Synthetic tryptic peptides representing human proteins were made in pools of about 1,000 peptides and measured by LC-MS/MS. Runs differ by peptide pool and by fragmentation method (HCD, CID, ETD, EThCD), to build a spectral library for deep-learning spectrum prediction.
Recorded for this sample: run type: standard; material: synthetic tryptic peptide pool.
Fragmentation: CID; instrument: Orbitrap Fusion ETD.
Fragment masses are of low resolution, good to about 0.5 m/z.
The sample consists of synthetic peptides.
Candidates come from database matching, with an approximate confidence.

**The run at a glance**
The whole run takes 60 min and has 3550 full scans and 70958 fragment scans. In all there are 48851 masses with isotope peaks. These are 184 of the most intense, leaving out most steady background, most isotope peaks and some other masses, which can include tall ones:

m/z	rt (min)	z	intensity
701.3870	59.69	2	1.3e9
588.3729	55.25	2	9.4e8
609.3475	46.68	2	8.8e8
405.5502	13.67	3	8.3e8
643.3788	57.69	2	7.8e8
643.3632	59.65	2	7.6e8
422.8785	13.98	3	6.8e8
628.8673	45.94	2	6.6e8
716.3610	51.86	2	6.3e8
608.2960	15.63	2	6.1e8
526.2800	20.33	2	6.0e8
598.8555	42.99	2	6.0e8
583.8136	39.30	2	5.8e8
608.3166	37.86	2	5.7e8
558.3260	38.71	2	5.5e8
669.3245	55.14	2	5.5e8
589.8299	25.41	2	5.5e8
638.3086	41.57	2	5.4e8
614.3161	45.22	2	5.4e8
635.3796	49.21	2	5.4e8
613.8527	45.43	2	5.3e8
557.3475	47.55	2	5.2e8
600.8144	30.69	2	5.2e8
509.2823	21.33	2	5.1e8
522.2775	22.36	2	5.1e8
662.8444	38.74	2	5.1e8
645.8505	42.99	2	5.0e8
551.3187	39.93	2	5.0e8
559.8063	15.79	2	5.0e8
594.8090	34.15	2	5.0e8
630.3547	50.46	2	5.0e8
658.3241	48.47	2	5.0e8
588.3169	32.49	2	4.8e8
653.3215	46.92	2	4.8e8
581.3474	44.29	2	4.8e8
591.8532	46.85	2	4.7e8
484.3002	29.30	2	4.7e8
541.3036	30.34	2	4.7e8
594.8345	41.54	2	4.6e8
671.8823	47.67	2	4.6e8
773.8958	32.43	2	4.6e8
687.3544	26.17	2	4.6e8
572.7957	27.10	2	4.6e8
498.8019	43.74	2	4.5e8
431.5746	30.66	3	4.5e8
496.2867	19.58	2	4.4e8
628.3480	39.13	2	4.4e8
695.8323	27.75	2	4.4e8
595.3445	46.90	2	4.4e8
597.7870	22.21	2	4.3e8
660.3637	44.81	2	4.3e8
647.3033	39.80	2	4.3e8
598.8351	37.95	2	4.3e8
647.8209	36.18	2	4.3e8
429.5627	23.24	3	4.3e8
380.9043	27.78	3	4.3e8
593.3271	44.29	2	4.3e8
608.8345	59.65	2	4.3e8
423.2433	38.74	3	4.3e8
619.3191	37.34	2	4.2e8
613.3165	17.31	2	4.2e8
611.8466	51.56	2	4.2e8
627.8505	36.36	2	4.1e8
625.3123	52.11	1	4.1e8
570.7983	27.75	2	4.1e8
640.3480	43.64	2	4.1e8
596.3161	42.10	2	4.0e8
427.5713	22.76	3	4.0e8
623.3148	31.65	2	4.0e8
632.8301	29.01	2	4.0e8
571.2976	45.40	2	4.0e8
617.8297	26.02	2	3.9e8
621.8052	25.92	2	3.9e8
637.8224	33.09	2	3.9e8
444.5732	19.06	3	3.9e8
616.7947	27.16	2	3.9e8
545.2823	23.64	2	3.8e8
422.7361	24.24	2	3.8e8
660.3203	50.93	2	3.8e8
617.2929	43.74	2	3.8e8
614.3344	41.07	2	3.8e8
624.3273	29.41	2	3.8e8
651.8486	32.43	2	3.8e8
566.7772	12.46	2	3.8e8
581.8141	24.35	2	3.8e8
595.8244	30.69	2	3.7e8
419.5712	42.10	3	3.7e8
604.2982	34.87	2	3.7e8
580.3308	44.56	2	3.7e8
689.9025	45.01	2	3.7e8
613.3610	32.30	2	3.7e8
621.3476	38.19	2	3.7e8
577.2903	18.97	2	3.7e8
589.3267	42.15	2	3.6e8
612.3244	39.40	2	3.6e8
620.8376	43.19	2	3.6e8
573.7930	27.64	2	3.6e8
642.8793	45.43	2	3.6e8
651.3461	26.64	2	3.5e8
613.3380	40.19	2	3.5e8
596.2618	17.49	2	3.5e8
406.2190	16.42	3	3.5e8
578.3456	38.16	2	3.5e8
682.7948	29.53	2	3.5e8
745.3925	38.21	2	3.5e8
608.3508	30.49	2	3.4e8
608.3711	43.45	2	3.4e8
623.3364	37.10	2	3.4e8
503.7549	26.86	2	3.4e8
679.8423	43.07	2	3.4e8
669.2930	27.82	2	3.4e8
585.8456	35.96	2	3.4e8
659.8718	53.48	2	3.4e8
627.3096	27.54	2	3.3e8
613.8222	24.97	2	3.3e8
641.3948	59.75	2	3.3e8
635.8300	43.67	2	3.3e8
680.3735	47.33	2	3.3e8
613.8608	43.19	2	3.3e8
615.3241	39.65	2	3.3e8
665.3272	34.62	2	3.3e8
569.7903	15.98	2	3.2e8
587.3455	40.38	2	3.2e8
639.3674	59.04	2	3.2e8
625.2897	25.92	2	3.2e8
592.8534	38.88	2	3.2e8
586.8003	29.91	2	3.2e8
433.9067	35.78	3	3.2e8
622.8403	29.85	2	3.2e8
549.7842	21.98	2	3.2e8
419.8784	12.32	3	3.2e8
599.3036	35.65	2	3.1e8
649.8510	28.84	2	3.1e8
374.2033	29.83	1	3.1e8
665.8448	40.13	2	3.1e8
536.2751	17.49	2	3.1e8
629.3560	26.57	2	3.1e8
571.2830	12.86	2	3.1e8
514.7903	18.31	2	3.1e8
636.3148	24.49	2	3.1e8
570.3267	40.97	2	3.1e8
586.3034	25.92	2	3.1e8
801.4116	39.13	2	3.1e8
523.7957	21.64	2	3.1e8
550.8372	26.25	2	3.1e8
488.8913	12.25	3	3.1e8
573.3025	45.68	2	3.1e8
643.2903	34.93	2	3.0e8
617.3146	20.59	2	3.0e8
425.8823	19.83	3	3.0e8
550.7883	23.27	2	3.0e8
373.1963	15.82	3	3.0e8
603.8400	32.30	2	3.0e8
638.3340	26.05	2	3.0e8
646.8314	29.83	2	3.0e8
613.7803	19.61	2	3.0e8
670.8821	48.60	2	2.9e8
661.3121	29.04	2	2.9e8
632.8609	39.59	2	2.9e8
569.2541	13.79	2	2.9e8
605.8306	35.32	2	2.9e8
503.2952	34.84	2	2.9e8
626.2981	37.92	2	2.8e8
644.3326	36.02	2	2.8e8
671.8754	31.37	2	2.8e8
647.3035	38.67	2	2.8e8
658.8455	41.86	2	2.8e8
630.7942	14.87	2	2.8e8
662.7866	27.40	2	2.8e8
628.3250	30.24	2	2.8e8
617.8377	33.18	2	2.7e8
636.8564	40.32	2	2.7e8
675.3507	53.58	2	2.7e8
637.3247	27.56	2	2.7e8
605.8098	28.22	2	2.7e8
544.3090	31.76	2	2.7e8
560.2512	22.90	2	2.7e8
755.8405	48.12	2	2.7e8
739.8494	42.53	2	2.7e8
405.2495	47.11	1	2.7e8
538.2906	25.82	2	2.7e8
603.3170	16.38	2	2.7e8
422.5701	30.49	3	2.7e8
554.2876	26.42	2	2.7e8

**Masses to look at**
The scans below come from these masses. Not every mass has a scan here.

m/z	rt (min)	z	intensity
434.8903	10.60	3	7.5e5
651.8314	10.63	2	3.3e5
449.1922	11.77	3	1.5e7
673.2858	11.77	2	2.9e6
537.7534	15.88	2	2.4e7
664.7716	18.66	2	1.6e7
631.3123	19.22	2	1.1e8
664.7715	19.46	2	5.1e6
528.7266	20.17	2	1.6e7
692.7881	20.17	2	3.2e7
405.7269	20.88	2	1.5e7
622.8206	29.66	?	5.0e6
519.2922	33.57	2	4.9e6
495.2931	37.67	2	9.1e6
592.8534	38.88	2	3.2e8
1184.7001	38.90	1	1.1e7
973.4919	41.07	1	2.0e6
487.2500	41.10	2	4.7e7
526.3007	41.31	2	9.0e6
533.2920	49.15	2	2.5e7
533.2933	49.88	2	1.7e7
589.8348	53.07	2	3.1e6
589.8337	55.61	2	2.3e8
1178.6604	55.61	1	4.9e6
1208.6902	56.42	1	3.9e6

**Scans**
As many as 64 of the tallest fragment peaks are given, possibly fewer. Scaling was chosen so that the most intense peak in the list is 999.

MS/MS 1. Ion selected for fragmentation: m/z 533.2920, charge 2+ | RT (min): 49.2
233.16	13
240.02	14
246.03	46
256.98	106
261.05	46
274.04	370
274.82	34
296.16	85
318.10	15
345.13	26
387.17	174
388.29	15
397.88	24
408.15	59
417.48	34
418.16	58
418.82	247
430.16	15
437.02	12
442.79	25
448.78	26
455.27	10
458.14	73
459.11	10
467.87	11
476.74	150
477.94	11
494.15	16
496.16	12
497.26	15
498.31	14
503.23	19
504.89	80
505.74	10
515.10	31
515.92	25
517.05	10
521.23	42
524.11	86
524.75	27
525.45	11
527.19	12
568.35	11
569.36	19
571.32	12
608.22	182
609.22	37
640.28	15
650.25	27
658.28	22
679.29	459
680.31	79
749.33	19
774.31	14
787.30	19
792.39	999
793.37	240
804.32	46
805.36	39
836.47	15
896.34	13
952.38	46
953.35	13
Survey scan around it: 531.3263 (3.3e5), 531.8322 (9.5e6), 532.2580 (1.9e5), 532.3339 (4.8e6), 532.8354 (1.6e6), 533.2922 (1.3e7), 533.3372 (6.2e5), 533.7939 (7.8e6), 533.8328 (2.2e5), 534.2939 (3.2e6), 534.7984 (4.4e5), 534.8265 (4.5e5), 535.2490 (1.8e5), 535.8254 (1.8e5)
Ion assignments: y3 +GGK = 261.05; y4 +F = 408.15; y5 +L = 521.23; y6 +S = 608.22; y7 +A = 679.29; y8 +L = 792.39; b2 +C[Carbamidomethyl]L = 274.04; b3 +L = 387.17; b4 +A = 458.14; b6 +SL = 658.28; b7 +F = 805.36; b2-NH3 = 256.98; a2 = 246.03; y6-H2O²⁺ or y6-NH3²⁺ = 296.16; prec-H2O²⁺ = 524.11; b3+i = 388.29; b4+i = 459.11; y6+i = 609.22; y7+i = 680.31; y8+i = 793.37
Candidates:
  C[Carbamidomethyl]LLASLFGGK [probable]

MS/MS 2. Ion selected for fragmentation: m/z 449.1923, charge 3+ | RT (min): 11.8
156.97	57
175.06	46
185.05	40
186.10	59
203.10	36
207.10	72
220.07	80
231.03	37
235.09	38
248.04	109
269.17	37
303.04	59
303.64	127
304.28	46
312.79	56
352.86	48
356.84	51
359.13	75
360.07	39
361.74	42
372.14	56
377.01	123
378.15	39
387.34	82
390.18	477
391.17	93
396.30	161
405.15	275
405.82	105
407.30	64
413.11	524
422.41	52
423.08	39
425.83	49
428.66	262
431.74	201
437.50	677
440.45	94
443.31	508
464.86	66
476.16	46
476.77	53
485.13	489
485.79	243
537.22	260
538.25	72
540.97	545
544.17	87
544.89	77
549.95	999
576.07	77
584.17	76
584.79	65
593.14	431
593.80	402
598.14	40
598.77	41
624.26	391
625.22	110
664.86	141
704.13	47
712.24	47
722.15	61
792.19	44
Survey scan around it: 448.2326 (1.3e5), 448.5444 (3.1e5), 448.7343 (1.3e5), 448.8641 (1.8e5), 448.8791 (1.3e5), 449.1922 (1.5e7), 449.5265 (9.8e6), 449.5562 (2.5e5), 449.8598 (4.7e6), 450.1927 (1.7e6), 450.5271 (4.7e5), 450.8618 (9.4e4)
Ion assignments: y1 +R = 175.06; y3 +SQ = 390.18; y4 +F = 537.22; y5 +S = 624.26; y5²⁺ = 312.79; y8²⁺ +C[Carbamidomethyl]GK = 485.13; y9²⁺ +E = 549.95; y10²⁺ +S = 593.14; b2 +C[Carbamidomethyl]S = 248.04; b6 = 722.15; b6²⁺ = 361.74; y3-H2O = 372.14; y5-H2O²⁺ = 303.64; b5-H2O = 576.07; a2 = 220.07; b3 or y6²⁺ = 377.01; b7-H2O²⁺ or y7-H2O²⁺ = 396.30; b7²⁺ or y7²⁺ = 405.15; prec-H2O³⁺ = 443.31; y3+i = 391.17; y4+i = 538.25; y5+i = 625.22
Candidates:
  C[Carbamidomethyl]SEC[Carbamidomethyl]GKSFSQR [confident]

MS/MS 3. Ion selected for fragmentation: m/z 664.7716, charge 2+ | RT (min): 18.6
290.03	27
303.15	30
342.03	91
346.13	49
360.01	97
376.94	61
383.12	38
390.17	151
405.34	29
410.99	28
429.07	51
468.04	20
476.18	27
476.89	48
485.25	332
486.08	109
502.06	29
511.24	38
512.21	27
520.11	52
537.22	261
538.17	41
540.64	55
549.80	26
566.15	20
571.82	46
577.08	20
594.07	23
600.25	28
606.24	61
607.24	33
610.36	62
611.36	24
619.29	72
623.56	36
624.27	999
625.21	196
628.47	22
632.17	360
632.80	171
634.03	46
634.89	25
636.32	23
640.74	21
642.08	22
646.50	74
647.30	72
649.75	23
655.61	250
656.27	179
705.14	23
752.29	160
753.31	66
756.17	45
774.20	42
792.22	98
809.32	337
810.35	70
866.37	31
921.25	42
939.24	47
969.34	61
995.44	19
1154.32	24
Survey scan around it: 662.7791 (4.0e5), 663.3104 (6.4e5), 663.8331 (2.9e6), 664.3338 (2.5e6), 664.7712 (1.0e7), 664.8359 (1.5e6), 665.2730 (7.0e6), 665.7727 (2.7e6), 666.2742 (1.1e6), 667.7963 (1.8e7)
Ion assignments: y2 +QR = 303.15; y3 +S = 390.17; y4 +F = 537.22; b2 +C[Carbamidomethyl]E = 290.03; b5 +EC[Carbamidomethyl]G = 636.32; b7 +VG = 792.22; b8 +F = 939.24; b10 +SQ = 1154.32; b7-H2O = 774.20; b8-H2O = 921.25; prec-H2O²⁺ = 655.61; y4+i = 538.17
Candidates:
  C[Carbamidomethyl]EEC[Carbamidomethyl]GVGFSQR [likely]

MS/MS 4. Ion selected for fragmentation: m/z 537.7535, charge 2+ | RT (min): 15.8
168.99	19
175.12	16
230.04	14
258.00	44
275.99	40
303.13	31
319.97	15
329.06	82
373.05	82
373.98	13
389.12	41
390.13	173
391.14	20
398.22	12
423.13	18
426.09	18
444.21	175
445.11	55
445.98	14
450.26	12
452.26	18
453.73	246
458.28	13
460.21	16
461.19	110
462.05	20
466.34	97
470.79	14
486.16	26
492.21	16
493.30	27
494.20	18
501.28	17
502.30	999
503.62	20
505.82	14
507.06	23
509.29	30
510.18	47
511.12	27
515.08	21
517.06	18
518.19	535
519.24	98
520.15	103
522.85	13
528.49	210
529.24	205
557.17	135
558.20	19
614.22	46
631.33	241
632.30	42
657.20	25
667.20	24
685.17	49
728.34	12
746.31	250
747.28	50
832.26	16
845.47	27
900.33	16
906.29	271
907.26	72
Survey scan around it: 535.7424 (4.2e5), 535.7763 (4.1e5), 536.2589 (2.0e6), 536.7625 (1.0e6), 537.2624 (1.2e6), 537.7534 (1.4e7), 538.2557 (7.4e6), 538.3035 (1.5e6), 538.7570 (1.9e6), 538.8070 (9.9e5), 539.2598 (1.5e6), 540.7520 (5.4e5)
Ion assignments: y2 +QR = 303.13; y3 +S = 390.13; y4 +A = 461.19; y5 +G = 518.19; y6 +L = 631.33; y7 +D = 746.31; y8 +C[Carbamidomethyl] = 906.29; y8²⁺ = 453.73; y9²⁺ +P = 502.30; b3 +APC[Carbamidomethyl] = 329.06; b5 +DL = 557.17; b7 +GA = 685.17; y3-NH3 = 373.05; b7-H2O = 667.20; a7 = 657.20; b4 or y4-NH3 = 444.21; prec-H2O²⁺ = 528.49; y3-NH3+i = 373.98; y3+i = 391.14; y4+i = 462.05; y5+i = 519.24; b5+i = 558.20; y6+i = 632.30; y7+i = 747.28; y8+i = 907.26
Candidates:
  APC[Carbamidomethyl]DLGASQR [confident]

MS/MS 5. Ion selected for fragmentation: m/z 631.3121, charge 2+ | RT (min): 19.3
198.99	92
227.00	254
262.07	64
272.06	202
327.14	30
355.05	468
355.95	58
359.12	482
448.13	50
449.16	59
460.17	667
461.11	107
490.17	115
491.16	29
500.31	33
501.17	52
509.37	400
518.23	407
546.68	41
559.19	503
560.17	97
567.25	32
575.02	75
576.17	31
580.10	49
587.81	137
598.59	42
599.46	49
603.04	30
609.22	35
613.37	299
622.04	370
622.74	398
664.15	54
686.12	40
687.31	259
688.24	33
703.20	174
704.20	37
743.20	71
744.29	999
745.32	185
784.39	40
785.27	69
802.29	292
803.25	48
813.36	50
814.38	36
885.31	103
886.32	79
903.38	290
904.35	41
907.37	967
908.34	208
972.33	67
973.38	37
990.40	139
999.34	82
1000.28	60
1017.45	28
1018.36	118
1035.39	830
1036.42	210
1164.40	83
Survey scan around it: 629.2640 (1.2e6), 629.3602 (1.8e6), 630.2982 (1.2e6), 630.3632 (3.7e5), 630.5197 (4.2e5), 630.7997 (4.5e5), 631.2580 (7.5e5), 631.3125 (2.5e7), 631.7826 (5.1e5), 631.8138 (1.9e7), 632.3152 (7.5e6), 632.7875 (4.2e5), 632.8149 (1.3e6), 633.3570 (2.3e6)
Ion assignments: none made
Candidates: no confident match

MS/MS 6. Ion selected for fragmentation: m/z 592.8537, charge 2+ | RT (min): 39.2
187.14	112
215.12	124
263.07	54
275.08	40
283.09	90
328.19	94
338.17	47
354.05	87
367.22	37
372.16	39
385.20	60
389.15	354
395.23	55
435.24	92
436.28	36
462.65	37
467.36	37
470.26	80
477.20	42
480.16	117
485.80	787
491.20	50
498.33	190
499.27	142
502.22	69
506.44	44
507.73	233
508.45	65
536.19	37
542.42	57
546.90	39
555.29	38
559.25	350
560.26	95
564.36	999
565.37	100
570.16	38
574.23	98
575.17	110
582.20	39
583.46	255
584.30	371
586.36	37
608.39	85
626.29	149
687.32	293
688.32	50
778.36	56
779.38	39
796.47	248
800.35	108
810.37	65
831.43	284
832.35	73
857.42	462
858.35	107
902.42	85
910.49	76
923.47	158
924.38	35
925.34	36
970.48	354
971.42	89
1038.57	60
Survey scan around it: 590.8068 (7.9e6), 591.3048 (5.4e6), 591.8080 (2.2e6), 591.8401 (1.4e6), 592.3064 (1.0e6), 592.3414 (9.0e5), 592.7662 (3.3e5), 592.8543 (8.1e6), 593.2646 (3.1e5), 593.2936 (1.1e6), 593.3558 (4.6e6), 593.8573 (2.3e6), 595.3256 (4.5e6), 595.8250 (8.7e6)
Ion assignments: y2 +QK = 275.08; y3 +N = 389.15; y4 +L = 502.22; y5 +G = 559.25; y6 +Q = 687.32; y7 +L = 800.35; y8 +G = 857.42; y9 +L = 970.48; y9²⁺ = 485.80; b2 +TL = 215.12; b3 +L = 328.19; b4 +G = 385.20; b5 +L = 498.33; b6 +Q = 626.29; b8 +GL = 796.47; b9 +N = 910.49; b10 +Q = 1038.57; y3-NH3 = 372.16; b4-H2O = 367.22; b5-H2O = 480.16; b6-H2O = 608.39; b8-H2O = 778.36; a2 = 187.14; a5 = 470.26; y5+i = 560.26; y6+i = 688.32; y8+i = 858.35; y9+i = 971.42
Candidates:
  TLLGLQGLNQK [confident]

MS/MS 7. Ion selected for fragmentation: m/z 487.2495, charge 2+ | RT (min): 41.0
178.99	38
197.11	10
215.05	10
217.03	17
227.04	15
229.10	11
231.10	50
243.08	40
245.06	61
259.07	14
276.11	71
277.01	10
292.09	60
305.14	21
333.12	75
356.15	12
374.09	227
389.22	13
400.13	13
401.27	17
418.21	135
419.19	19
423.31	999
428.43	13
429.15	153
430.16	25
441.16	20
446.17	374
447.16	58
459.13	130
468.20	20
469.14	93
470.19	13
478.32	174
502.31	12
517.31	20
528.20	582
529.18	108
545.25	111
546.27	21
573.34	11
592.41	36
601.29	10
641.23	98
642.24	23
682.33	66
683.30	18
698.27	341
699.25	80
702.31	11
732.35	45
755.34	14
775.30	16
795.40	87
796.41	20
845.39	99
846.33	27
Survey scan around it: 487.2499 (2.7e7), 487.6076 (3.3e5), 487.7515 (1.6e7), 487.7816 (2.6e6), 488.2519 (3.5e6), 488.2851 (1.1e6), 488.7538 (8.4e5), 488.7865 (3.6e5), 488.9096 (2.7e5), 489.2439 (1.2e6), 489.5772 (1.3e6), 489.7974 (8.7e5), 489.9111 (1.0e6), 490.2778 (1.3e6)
Ion assignments: y1 +C[Carbamidomethyl] = 178.99; y2 +L = 292.09; y3 +H = 429.15; y4 +V = 528.20; y5 +I = 641.23; y6 +G = 698.27; y7 +F = 845.39; y7²⁺ = 423.31; y8²⁺ +A = 459.13; b3 +GAF = 276.11; b4 +G = 333.12; b5 +I = 446.17; b6 +V = 545.25; b7 +H = 682.33; b8 +L = 795.40; a4 = 305.14; a5 = 418.21; a6 = 517.31; prec-H2O²⁺ = 478.32; y3+i = 430.16; b5+i = 447.16; y4+i = 529.18; b6+i = 546.27; y5+i = 642.24; b7+i = 683.30; y6+i = 699.25; b8+i = 796.41; y7+i = 846.33
Candidates:
  GAFGIVHLC[Carbamidomethyl] [confident]

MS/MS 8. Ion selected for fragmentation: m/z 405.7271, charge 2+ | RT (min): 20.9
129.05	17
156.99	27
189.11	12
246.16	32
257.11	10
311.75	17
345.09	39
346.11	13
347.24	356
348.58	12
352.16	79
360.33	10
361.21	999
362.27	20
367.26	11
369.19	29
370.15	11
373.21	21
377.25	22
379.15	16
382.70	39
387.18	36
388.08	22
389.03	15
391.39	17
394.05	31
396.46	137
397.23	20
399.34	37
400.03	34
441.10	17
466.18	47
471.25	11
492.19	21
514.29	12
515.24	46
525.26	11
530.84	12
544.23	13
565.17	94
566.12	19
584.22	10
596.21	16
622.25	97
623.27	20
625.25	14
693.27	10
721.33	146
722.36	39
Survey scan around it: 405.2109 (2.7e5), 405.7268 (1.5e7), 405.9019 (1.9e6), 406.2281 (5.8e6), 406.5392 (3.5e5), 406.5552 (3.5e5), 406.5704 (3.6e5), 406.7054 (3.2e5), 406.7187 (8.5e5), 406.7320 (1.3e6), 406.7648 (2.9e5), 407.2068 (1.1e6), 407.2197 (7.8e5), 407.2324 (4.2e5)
Ion assignments: y3 +GVA = 246.16; y4 +V = 345.09; y6 +AV = 515.24; y8²⁺ +TH = 377.25; b5 = 466.18; b6 +V = 565.17; b7 +G = 622.25; b8 +V = 721.33; b8²⁺ = 361.21; prec-H2O²⁺ = 396.46; b6+i = 566.12; b7+i = 623.27; b8+i = 722.36
Candidates:
  GTHAVVGVA [confident]

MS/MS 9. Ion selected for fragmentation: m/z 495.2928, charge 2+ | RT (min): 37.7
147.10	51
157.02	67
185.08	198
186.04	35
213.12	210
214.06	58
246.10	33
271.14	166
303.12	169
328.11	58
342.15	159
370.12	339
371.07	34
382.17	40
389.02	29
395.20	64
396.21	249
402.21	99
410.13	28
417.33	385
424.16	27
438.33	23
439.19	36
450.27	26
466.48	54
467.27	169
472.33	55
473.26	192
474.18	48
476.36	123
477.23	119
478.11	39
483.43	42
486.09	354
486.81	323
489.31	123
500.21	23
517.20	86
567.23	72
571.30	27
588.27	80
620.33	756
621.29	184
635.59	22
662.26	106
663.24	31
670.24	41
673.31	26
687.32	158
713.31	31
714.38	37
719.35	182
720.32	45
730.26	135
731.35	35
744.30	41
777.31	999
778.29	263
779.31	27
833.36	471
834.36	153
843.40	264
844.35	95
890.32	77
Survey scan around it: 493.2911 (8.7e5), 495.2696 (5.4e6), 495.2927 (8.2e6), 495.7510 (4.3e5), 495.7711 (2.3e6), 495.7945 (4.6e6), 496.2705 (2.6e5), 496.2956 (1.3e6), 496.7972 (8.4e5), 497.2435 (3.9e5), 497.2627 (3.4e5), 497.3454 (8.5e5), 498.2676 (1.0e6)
Ion assignments: y1 +K = 147.10; y2 +V = 246.10; y3 +G = 303.12; y4 +V = 402.21; y5 +A = 473.26; y6 +F = 620.33; y7 +V = 719.35; y8 +N = 833.36; y8²⁺ = 417.33; b2 +GV = 157.02; b3 +N = 271.14; b4 +V = 370.12; b5 +F = 517.20; b6 +A = 588.27; b7 +V = 687.32; b8 +G = 744.30; b9 +V = 843.40; b5-NH3 = 500.21; b6-NH3 = 571.30; b7-NH3 = 670.24; a4 = 342.15; prec-H2O²⁺ = 486.09; b4+i = 371.07; y5+i = 474.18; y6+i = 621.29; y7+i = 720.32; y8+i = 834.36; b9+i = 844.35
Candidates:
  GVNVFAVGVK [confident]

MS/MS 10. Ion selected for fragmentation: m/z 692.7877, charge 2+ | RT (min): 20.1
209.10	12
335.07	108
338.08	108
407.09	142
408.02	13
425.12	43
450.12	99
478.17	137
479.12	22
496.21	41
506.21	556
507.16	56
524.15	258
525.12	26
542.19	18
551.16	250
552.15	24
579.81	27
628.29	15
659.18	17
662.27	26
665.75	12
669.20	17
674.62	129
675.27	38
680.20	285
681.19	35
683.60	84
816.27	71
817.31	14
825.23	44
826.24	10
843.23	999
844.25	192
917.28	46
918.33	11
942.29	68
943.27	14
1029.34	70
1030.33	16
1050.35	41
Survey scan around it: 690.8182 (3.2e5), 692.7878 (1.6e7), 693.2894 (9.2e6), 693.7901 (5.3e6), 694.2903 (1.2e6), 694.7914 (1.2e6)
Ion assignments: y2 +C[Carbamidomethyl]R = 335.07; y3 +D = 450.12; y4 +T = 551.16; y5 +E = 680.20; y6 +Y = 843.23; y7 +V = 942.29; y8 +S = 1029.34; y9²⁺ +E = 579.81; b5 = 542.19; b9 = 1050.35; y5-H2O = 662.27; y6-H2O = 825.23; y8-H2O²⁺ = 506.21; b3-H2O = 338.08; b4-H2O = 425.12; b5-H2O = 524.15; b7-H2O = 816.27; b8-H2O = 917.28; prec-H2O²⁺ = 683.60; b5-H2O+i = 525.12; y4+i = 552.15; y5+i = 681.19; b7-H2O+i = 817.31; y6+i = 844.25; y7+i = 943.27; y8+i = 1030.33
Candidates:
  EPESVYETDC[Carbamidomethyl]R [confident]

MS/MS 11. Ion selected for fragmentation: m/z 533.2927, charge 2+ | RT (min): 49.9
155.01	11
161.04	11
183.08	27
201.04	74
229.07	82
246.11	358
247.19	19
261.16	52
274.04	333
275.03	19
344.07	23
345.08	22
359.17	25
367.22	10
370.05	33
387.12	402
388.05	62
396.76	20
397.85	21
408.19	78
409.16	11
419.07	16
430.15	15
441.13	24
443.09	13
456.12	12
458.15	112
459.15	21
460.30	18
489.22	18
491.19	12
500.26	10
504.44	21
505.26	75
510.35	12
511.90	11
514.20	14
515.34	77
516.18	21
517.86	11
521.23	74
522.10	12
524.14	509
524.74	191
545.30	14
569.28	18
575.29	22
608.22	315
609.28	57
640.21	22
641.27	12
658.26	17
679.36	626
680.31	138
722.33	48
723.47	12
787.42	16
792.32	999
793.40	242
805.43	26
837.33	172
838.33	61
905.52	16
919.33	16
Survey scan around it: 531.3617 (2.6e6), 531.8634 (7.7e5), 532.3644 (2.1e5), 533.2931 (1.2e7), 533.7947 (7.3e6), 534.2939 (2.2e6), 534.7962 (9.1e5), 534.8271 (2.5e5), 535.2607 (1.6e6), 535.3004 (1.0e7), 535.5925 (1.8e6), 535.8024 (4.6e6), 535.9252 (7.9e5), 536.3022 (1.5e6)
Same precursor as scan 1. Shared peaks include that scan's b3, b4, b7, y4, y5, y6, y7 and y8.
Ion assignments: y4 = 408.19; y5 +L = 521.23; y6 +S = 608.22; y7 +A = 679.36; y8 +L = 792.32; y8²⁺ = 396.76; b2 +C[Carbamidomethyl]L = 274.04; b3 +L = 387.12; b4 +A = 458.15; b7 +SLF = 805.43; b4-NH3 = 441.13; b6-H2O = 640.21; a2 = 246.11; a3 = 359.17; prec-H2O²⁺ = 524.14; b3+i = 388.05; y4+i = 409.16; b4+i = 459.15; y5+i = 522.10; y6+i = 609.28; b6-H2O+i = 641.27; y7+i = 680.31; y8+i = 793.40
Candidates:
  C[Carbamidomethyl]LLASLFGGK [confident]

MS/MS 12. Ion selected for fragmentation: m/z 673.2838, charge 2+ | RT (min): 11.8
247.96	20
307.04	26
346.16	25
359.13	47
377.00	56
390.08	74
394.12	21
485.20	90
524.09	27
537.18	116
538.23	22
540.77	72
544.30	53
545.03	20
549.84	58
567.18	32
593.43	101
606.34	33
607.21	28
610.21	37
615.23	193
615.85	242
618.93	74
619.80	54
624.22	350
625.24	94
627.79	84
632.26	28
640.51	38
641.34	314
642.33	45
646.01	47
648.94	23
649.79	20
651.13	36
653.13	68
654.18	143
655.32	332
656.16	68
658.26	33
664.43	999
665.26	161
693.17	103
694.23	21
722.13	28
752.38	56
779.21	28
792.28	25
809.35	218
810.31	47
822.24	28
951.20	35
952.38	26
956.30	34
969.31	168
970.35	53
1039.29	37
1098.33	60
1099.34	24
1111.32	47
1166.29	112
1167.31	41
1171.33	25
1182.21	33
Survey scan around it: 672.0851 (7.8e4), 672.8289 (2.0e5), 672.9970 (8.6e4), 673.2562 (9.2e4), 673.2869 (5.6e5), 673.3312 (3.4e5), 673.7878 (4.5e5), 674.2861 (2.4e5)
The same neutral mass as scan 2, in a different charge state and at about the same time. The peaks in common include that scan's b2, b6, y3, y4, y5, y8²⁺ and y10²⁺.
Ion assignments: y3 +SQR = 390.08; y4 +F = 537.18; y5 +S = 624.22; y6 +K = 752.38; y7 +G = 809.35; y8 +C[Carbamidomethyl] = 969.31; y8²⁺ = 485.20; y9 +E = 1098.33; y10²⁺ +S = 593.43; b2 +C[Carbamidomethyl]S = 247.96; b3 +E = 377.00; b6 +C[Carbamidomethyl]GK = 722.13; b8 +SF = 956.30; b10 +SQ = 1171.33; b3-H2O = 359.13; prec-H2O²⁺ = 664.43; y4+i = 538.23; y5+i = 625.24; y7+i = 810.31; y8+i = 970.35; y9+i = 1099.34
Candidates:
  C[Carbamidomethyl]SEC[Carbamidomethyl]GKSFSQR [confident]

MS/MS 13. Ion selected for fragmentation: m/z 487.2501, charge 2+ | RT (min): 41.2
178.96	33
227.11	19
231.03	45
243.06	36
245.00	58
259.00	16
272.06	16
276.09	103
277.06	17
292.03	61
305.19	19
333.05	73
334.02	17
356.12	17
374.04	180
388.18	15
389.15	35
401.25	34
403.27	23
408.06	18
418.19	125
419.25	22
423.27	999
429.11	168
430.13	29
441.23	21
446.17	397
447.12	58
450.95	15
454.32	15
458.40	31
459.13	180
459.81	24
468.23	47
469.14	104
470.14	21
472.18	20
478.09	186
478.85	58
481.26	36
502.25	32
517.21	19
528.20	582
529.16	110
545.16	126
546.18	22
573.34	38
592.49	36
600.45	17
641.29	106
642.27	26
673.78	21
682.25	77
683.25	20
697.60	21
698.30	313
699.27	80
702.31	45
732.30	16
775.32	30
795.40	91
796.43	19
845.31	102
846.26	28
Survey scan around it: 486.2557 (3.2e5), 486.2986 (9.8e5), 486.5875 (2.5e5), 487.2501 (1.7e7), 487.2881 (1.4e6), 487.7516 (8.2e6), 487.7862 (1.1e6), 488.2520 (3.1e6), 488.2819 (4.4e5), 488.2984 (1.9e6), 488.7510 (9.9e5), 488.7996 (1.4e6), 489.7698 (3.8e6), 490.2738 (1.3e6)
Same precursor as scan 7 and at about the same time. The peaks in common include scan 7's y2, y3, y4, y5, y6, y7, y7²⁺ and y8²⁺.
Ion assignments: y1 +C[Carbamidomethyl] = 178.96; y2 +L = 292.03; y3 +H = 429.11; y4 +V = 528.20; y5 +I = 641.29; y6 +G = 698.30; y7 +F = 845.31; y7²⁺ = 423.27; y8²⁺ +A = 459.13; b3 +GAF = 276.09; b4 +G = 333.05; b5 +I = 446.17; b6 +V = 545.16; b7 +H = 682.25; b8 +L = 795.40; a5 = 418.19; prec-H2O²⁺ = 478.09; y3+i = 430.13; b5+i = 447.12; y4+i = 529.16; b6+i = 546.18; y5+i = 642.27; b7+i = 683.25; y6+i = 699.27; b8+i = 796.43; y7+i = 846.26
Candidates:
  GAFGIVHLC[Carbamidomethyl] [confident]

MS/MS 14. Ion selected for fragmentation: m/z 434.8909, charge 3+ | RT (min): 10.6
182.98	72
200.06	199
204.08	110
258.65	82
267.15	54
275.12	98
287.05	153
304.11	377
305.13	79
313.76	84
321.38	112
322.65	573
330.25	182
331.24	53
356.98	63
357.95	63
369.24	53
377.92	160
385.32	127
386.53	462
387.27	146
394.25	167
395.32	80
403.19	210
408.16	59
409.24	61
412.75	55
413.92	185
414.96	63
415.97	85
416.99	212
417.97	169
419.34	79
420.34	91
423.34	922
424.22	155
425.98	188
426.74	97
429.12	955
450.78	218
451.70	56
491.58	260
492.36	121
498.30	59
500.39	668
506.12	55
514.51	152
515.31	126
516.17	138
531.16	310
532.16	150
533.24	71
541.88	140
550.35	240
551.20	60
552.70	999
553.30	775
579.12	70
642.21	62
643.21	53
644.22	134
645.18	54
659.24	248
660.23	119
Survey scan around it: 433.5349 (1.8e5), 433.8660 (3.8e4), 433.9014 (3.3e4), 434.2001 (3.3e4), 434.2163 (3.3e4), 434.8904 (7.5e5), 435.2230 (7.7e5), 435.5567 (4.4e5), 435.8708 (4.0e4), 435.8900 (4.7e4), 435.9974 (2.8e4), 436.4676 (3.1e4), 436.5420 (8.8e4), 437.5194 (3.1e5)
Ion assignments: y2 +GK = 204.08; y3 +A = 275.12; y4 +Q = 403.19; y5 +Q = 531.16; y6 +Q = 659.24; y6²⁺ = 330.25; y7²⁺ +Q = 394.25; y9²⁺ +PN[Deamidated] = 500.39; b2 +FR = 304.11; b4 +PN[Deamidated] = 516.17; b4²⁺ = 258.65; b5 +Q = 644.22; b5²⁺ = 322.65; b6²⁺ +Q = 386.53; b7²⁺ +Q = 450.78; b9²⁺ +QA = 550.35; b2-NH3 = 287.05; prec-H2O³⁺ = 429.12; b5+i = 645.18; y6+i = 660.23
Candidates:
  FRPN[Deamidated]QQQQAGK [confident]

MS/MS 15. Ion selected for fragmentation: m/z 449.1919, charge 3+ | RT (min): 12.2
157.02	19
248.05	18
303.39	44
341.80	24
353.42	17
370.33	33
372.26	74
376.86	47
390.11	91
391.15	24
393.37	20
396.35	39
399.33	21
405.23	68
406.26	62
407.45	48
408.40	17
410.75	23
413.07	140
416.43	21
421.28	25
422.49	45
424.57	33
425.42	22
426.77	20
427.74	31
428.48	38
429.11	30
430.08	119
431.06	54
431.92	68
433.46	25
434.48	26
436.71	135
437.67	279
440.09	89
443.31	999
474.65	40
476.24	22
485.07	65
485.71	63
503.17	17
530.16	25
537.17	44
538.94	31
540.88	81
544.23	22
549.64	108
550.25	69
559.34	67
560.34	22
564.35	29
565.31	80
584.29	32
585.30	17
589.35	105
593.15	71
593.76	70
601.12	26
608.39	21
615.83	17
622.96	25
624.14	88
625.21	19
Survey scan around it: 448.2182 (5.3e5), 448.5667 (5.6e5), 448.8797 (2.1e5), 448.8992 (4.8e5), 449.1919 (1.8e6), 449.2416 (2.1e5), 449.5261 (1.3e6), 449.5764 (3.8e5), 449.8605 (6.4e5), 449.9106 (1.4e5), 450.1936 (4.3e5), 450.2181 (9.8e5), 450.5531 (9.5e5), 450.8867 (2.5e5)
The same precursor as scan 2 and at about the same time. The peaks in common include that scan's y3, y5 and y9²⁺.
Ion assignments: y3 +SQR = 390.11; y5 +SF = 624.14; y9²⁺ = 549.64; prec-H2O³⁺ = 443.31; y3+i = 391.15; y5+i = 625.21
Candidates:
  C[Carbamidomethyl]SEC[Carbamidomethyl]GKSFSQR [confident]

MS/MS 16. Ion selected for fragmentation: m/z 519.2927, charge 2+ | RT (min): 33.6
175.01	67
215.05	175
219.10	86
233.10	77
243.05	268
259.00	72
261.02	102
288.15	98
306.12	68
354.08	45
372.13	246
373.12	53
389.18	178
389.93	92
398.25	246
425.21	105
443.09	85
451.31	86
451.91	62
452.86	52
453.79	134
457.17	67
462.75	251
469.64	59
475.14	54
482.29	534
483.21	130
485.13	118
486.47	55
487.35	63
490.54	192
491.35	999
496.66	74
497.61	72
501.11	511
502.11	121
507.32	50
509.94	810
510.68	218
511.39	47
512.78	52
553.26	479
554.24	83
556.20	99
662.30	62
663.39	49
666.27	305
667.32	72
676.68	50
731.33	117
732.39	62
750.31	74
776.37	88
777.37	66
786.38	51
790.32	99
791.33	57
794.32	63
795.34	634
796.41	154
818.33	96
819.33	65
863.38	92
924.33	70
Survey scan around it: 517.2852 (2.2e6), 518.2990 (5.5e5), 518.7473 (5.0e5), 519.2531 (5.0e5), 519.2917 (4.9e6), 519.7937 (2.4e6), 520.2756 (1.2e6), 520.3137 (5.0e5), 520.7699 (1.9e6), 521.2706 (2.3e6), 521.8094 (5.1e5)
Ion assignments: y1 +R = 175.01; y2 +I = 288.15; y3 +H = 425.21; y4 +G = 482.29; y5 +A = 553.26; y6 +L = 666.27; y7 +E = 795.34; y7²⁺ = 398.25; y8 +E = 924.33; y8²⁺ = 462.75; b2 +IE = 243.05; b3 +E = 372.13; b4 +L = 485.13; b5 +A = 556.20; b7 +GH = 750.31; b8 +I = 863.38; y8-H2O²⁺ = 453.79; b3-H2O = 354.08; a2 = 215.05; a4 = 457.17; prec-H2O²⁺ = 509.94; b3+i = 373.12; y4+i = 483.21; y5+i = 554.24; y6+i = 667.32; y7+i = 796.41
Candidates:
  IEELAGHIR [confident]

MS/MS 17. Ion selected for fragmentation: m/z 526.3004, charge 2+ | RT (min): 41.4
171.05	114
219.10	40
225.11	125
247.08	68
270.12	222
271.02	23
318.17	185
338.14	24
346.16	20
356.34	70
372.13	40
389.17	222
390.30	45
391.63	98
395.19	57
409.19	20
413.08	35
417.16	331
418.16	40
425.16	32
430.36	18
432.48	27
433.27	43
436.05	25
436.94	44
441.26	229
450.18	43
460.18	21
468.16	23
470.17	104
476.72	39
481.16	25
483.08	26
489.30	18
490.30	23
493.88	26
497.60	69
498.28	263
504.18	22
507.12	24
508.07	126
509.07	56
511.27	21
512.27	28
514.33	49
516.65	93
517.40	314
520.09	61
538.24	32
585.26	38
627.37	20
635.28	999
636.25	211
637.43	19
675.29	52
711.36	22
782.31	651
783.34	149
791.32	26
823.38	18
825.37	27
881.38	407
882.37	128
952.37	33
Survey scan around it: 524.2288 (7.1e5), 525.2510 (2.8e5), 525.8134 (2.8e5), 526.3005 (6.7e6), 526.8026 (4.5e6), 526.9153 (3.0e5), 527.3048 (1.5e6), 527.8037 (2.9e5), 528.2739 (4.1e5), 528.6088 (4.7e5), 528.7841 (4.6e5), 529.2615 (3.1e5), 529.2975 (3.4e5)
Ion assignments: y2 +YR = 338.14; y3 +S = 425.16; y4 +L = 538.24; y5 +P = 635.28; y5²⁺ = 318.17; y6 +F = 782.31; y6²⁺ = 391.63; y7 +V = 881.38; y7²⁺ = 441.26; b2 +AV = 171.05; b3 +V = 270.12; b4 +F = 417.16; b5 +P = 514.33; b6 +L = 627.37; a4 = 389.17; prec-H2O²⁺ = 517.40; b4+i = 418.16; y5+i = 636.25; y6+i = 783.34; y7+i = 882.37
Candidates:
  AVVFPLSYR [confident]

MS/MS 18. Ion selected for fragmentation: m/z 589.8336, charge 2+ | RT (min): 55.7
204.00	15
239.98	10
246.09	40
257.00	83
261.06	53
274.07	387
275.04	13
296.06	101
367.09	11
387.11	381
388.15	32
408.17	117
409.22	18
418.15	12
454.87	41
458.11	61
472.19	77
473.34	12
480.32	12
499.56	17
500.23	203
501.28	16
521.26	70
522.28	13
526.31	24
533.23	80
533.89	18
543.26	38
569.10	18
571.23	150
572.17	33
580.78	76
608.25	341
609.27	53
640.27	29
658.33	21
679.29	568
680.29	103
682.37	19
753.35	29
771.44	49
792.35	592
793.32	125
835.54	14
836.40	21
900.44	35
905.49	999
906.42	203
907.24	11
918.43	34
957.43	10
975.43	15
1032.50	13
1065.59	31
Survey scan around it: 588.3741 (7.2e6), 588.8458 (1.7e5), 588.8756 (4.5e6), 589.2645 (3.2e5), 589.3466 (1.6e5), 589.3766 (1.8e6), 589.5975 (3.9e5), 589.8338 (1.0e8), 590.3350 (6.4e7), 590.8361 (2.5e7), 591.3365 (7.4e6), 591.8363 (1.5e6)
Compared with scan 11, the neutral mass is about 113.08 Da heavier. The peaks in common include scan 11's y4, y5, y6, y7 and y8. Shifted by that mass: scan 11's b2 to 387.11 (b3 here), b3 to 500.23 (b4 here), b4 to 571.23 (b5 here), b7 to 918.43 (b8 here).
Ion assignments: y3 +GGK = 261.06; y4 +F = 408.17; y5 +L = 521.26; y6 +S = 608.25; y7 +A = 679.29; y8 +L = 792.35; y9 +L = 905.49; y10 +C[Carbamidomethyl] = 1065.59; y10²⁺ = 533.23; b2 +LC[Carbamidomethyl] = 274.07; b3 +L = 387.11; b4 +L = 500.23; b5 +A = 571.23; b6 +S = 658.33; b7 +L = 771.44; b8 +F = 918.43; b9 +G = 975.43; b10 +G = 1032.50; b2-NH3 = 257.00; b6-H2O = 640.27; b7-H2O = 753.35; b8-H2O = 900.44; b9-H2O = 957.43; a2 = 246.09; a4 = 472.19; a5 = 543.26; y6-H2O²⁺ or y6-NH3²⁺ = 296.06; prec-H2O²⁺ = 580.78; b3+i = 388.15; y4+i = 409.22; b4+i = 501.28; y5+i = 522.28; b5+i = 572.17; y6+i = 609.27; y7+i = 680.29; y8+i = 793.32; y9+i = 906.42
Candidates:
  LC[Carbamidomethyl]LLASLFGGK [confident]

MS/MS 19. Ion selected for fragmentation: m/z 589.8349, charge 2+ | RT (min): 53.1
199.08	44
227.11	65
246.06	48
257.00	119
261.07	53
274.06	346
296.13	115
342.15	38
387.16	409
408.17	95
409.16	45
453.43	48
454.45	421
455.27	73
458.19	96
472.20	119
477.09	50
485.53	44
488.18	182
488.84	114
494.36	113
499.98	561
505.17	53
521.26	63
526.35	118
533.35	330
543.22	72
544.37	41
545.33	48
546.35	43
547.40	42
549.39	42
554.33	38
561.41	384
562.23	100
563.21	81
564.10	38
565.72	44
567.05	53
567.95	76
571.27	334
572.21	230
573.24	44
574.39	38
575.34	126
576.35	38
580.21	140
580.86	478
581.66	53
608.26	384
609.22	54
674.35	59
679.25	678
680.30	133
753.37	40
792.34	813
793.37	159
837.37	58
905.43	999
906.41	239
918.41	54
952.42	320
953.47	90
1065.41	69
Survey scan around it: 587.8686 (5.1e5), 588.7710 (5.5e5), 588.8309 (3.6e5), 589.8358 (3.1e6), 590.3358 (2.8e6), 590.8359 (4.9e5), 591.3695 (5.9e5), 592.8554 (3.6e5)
Same precursor as scan 18, but 3 min earlier. Recurring here: that scan's y4, y5, y6, y7, y8, y9, y10 and y10²⁺.
Ion assignments: y3 +GGK = 261.07; y4 +F = 408.17; y5 +L = 521.26; y6 +S = 608.26; y7 +A = 679.25; y8 +L = 792.34; y9 +L = 905.43; y10 +C[Carbamidomethyl] = 1065.41; y10²⁺ = 533.35; b2 +LC[Carbamidomethyl] = 274.06; b3 +L = 387.16; b5 +LA = 571.27; b8 +SLF = 918.41; b2-NH3 = 257.00; b7-H2O = 753.37; a2 = 246.06; a4 = 472.20; a5 = 543.22; prec-H2O²⁺ = 580.86; y6+i = 609.22; y7+i = 680.30; y8+i = 793.37; y9+i = 906.41
Candidates:
  LC[Carbamidomethyl]LLASLFGGK [confident]

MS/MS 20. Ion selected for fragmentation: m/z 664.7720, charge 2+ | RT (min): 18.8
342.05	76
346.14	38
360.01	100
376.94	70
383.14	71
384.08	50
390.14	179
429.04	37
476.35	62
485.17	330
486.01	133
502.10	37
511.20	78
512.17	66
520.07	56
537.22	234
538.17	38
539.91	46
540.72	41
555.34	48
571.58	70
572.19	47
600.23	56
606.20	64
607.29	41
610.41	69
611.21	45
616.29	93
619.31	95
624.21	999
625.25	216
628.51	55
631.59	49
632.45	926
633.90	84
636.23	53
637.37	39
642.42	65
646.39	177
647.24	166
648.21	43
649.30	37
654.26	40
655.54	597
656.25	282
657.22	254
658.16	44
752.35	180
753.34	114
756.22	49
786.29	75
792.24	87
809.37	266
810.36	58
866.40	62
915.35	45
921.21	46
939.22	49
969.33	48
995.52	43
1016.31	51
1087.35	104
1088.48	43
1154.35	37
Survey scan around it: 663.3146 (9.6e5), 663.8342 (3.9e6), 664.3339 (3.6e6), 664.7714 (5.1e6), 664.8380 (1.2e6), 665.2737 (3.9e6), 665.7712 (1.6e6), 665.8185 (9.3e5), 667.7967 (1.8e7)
Relative to scan 12, this peptide measures about 17.02 Da lighter. The peaks in common include that scan's y3, y4, y5, y6, y7, y8 and y8²⁺. Moved by the same mass: scan 12's b3 to 360.01, b8 to 939.22, b10 to 1154.35.
Ion assignments: y3 +SQR = 390.14; y4 +F = 537.22; y5 +S = 624.21; y6 +K = 752.35; y7 +G = 809.37; y8 +C[Carbamidomethyl] = 969.33; y8²⁺ = 485.17; b3 +C[Pyro-carbamidomethyl]SE = 360.01; b4 +C[Carbamidomethyl] = 520.07; b7 +GKS = 792.24; b8 +F = 939.22; b10 +SQ = 1154.35; y5-H2O = 606.20; b3-H2O = 342.05; b4-H2O = 502.10; b8-H2O = 921.21; prec-H2O²⁺ = 655.54; y4+i = 538.17; y5+i = 625.25; y6+i = 753.34; y7+i = 810.36
Candidates:
  C[Pyro-carbamidomethyl]SEC[Carbamidomethyl]GKSFSQR [likely]

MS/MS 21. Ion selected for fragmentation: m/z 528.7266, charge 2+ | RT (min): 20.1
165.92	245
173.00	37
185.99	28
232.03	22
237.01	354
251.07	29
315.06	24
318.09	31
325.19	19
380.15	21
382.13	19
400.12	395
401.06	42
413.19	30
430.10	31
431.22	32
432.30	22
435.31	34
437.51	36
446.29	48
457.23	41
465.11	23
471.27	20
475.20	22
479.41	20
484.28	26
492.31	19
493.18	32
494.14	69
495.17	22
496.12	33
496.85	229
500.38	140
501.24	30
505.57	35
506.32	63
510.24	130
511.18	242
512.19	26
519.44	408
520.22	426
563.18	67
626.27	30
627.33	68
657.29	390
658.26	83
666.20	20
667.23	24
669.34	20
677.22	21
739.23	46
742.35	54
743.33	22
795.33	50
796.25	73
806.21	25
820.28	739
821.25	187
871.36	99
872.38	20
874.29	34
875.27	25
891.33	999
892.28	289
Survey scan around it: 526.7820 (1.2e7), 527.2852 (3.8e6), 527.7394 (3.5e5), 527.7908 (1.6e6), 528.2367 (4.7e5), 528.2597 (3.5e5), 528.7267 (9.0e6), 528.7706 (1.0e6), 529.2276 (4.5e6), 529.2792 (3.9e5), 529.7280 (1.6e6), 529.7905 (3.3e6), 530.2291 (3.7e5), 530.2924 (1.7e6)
Ion assignments: y1 +M[Oxidation] = 165.92; y2 +A = 237.01; y3 +Y = 400.12; y4 +Y = 563.18; y5 +N = 677.22; y6 +E = 806.21; b2 +LH = 251.07; b3 +E = 380.15; b4 +N = 494.14; b5 +Y = 657.29; b6 +Y = 820.28; b7 +A = 891.33; y3-H2O = 382.13; b7-NH3 = 874.29; prec-H2O²⁺ = 519.44; y3+i = 401.06; b4+i = 495.17; b5+i = 658.26; b6+i = 821.25; b7-NH3+i = 875.27; b7+i = 892.28
Candidates:
  LHENYYAM[Oxidation] [confident]

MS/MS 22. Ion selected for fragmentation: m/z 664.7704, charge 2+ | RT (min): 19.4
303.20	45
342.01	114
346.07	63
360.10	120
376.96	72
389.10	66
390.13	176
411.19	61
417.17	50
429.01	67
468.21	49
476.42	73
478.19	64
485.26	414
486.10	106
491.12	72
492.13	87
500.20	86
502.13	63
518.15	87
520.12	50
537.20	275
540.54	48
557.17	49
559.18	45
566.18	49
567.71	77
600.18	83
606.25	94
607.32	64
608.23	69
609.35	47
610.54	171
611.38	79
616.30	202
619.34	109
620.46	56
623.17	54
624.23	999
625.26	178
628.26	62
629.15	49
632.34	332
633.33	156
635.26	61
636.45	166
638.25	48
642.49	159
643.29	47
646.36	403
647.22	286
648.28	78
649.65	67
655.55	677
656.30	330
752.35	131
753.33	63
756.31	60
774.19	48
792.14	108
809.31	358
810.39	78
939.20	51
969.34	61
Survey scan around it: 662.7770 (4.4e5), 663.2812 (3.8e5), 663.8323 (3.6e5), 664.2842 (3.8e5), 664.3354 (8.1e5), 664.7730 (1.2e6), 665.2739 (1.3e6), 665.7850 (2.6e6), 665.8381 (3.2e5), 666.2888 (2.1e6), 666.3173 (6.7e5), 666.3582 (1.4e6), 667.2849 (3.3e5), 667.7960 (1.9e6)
Against scan 12, this peptide measures about 17.03 Da lighter. Shared peaks include scan 12's y3, y4, y5, y6, y7, y8 and y8²⁺. Shifted by that mass: scan 12's b3 to 360.10, b8 to 939.20.
Ion assignments: y2 +QR = 303.20; y3 +S = 390.13; y4 +F = 537.20; y5 +S = 624.23; y6 +K = 752.35; y7 +G = 809.31; y8 +C[Carbamidomethyl] = 969.34; y8²⁺ = 485.26; b3 +C[Pyro-carbamidomethyl]SE = 360.10; b7 = 792.14; b8 +F = 939.20; y5-H2O = 606.25; b3-H2O = 342.01; b4-H2O = 502.13; b7-H2O = 774.19; a4 = 492.13; prec-H2O²⁺ = 655.55; y5+i = 625.26; y6+i = 753.33; y7+i = 810.39
Candidates:
  C[Pyro-carbamidomethyl]SEC[Carbamidomethyl]GKSFSQR [likely]

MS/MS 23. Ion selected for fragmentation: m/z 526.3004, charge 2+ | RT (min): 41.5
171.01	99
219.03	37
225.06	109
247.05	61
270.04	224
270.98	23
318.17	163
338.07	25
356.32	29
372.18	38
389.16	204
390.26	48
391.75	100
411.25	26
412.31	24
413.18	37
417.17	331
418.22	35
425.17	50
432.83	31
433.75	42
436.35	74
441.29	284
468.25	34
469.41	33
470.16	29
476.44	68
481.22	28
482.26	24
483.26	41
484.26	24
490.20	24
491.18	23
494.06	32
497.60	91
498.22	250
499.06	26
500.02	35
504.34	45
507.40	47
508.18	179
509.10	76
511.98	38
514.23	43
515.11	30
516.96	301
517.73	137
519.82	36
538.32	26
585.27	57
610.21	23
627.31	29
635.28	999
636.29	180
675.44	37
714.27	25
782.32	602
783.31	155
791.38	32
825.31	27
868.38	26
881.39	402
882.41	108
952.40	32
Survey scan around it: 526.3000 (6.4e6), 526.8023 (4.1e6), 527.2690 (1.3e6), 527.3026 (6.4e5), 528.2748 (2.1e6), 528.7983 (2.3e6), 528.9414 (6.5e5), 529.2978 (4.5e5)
Same precursor as scan 17 and at about the same time. Shared peaks include scan 17's y2, y3, y5, y5²⁺, y6, y6²⁺, y7 and y7²⁺.
Ion assignments: y2 +YR = 338.07; y3 +S = 425.17; y5 +PL = 635.28; y5²⁺ = 318.17; y6 +F = 782.32; y6²⁺ = 391.75; y7 +V = 881.39; y7²⁺ = 441.29; b2 +AV = 171.01; b3 +V = 270.04; b4 +F = 417.17; b5 +P = 514.23; b6 +L = 627.31; b7 +S = 714.27; a4 = 389.16; prec-H2O²⁺ = 516.96; b4+i = 418.22; y5+i = 636.29; y6+i = 783.31; y7+i = 882.41
Candidates:
  AVVFPLSYR [confident]

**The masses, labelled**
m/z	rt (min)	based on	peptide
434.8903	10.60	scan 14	FRPN[Deamidated]QQQQAGK
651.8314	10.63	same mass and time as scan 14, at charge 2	FRPN[Deamidated]QQQQAGK
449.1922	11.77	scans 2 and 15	C[Carbamidomethyl]SEC[Carbamidomethyl]GKSFSQR
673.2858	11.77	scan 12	C[Carbamidomethyl]SEC[Carbamidomethyl]GKSFSQR
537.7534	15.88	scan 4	APC[Carbamidomethyl]DLGASQR
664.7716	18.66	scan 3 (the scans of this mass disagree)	C[Carbamidomethyl]EEC[Carbamidomethyl]GVGFSQR (uncertain)
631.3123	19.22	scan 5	unknown
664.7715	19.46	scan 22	C[Pyro-carbamidomethyl]SEC[Carbamidomethyl]GKSFSQR (uncertain)
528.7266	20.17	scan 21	LHENYYAM[Oxidation]
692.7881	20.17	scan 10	EPESVYETDC[Carbamidomethyl]R
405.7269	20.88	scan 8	GTHAVVGVA
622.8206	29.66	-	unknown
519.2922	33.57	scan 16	IEELAGHIR
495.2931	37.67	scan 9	GVNVFAVGVK
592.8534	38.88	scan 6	TLLGLQGLNQK
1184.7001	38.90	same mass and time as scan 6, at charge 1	TLLGLQGLNQK
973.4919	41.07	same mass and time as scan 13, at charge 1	GAFGIVHLC[Carbamidomethyl]
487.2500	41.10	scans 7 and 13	GAFGIVHLC[Carbamidomethyl]
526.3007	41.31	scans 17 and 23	AVVFPLSYR
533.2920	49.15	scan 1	C[Carbamidomethyl]LLASLFGGK
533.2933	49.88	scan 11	C[Carbamidomethyl]LLASLFGGK
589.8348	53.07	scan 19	LC[Carbamidomethyl]LLASLFGGK
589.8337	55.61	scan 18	LC[Carbamidomethyl]LLASLFGGK
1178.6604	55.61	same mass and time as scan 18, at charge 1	LC[Carbamidomethyl]LLASLFGGK
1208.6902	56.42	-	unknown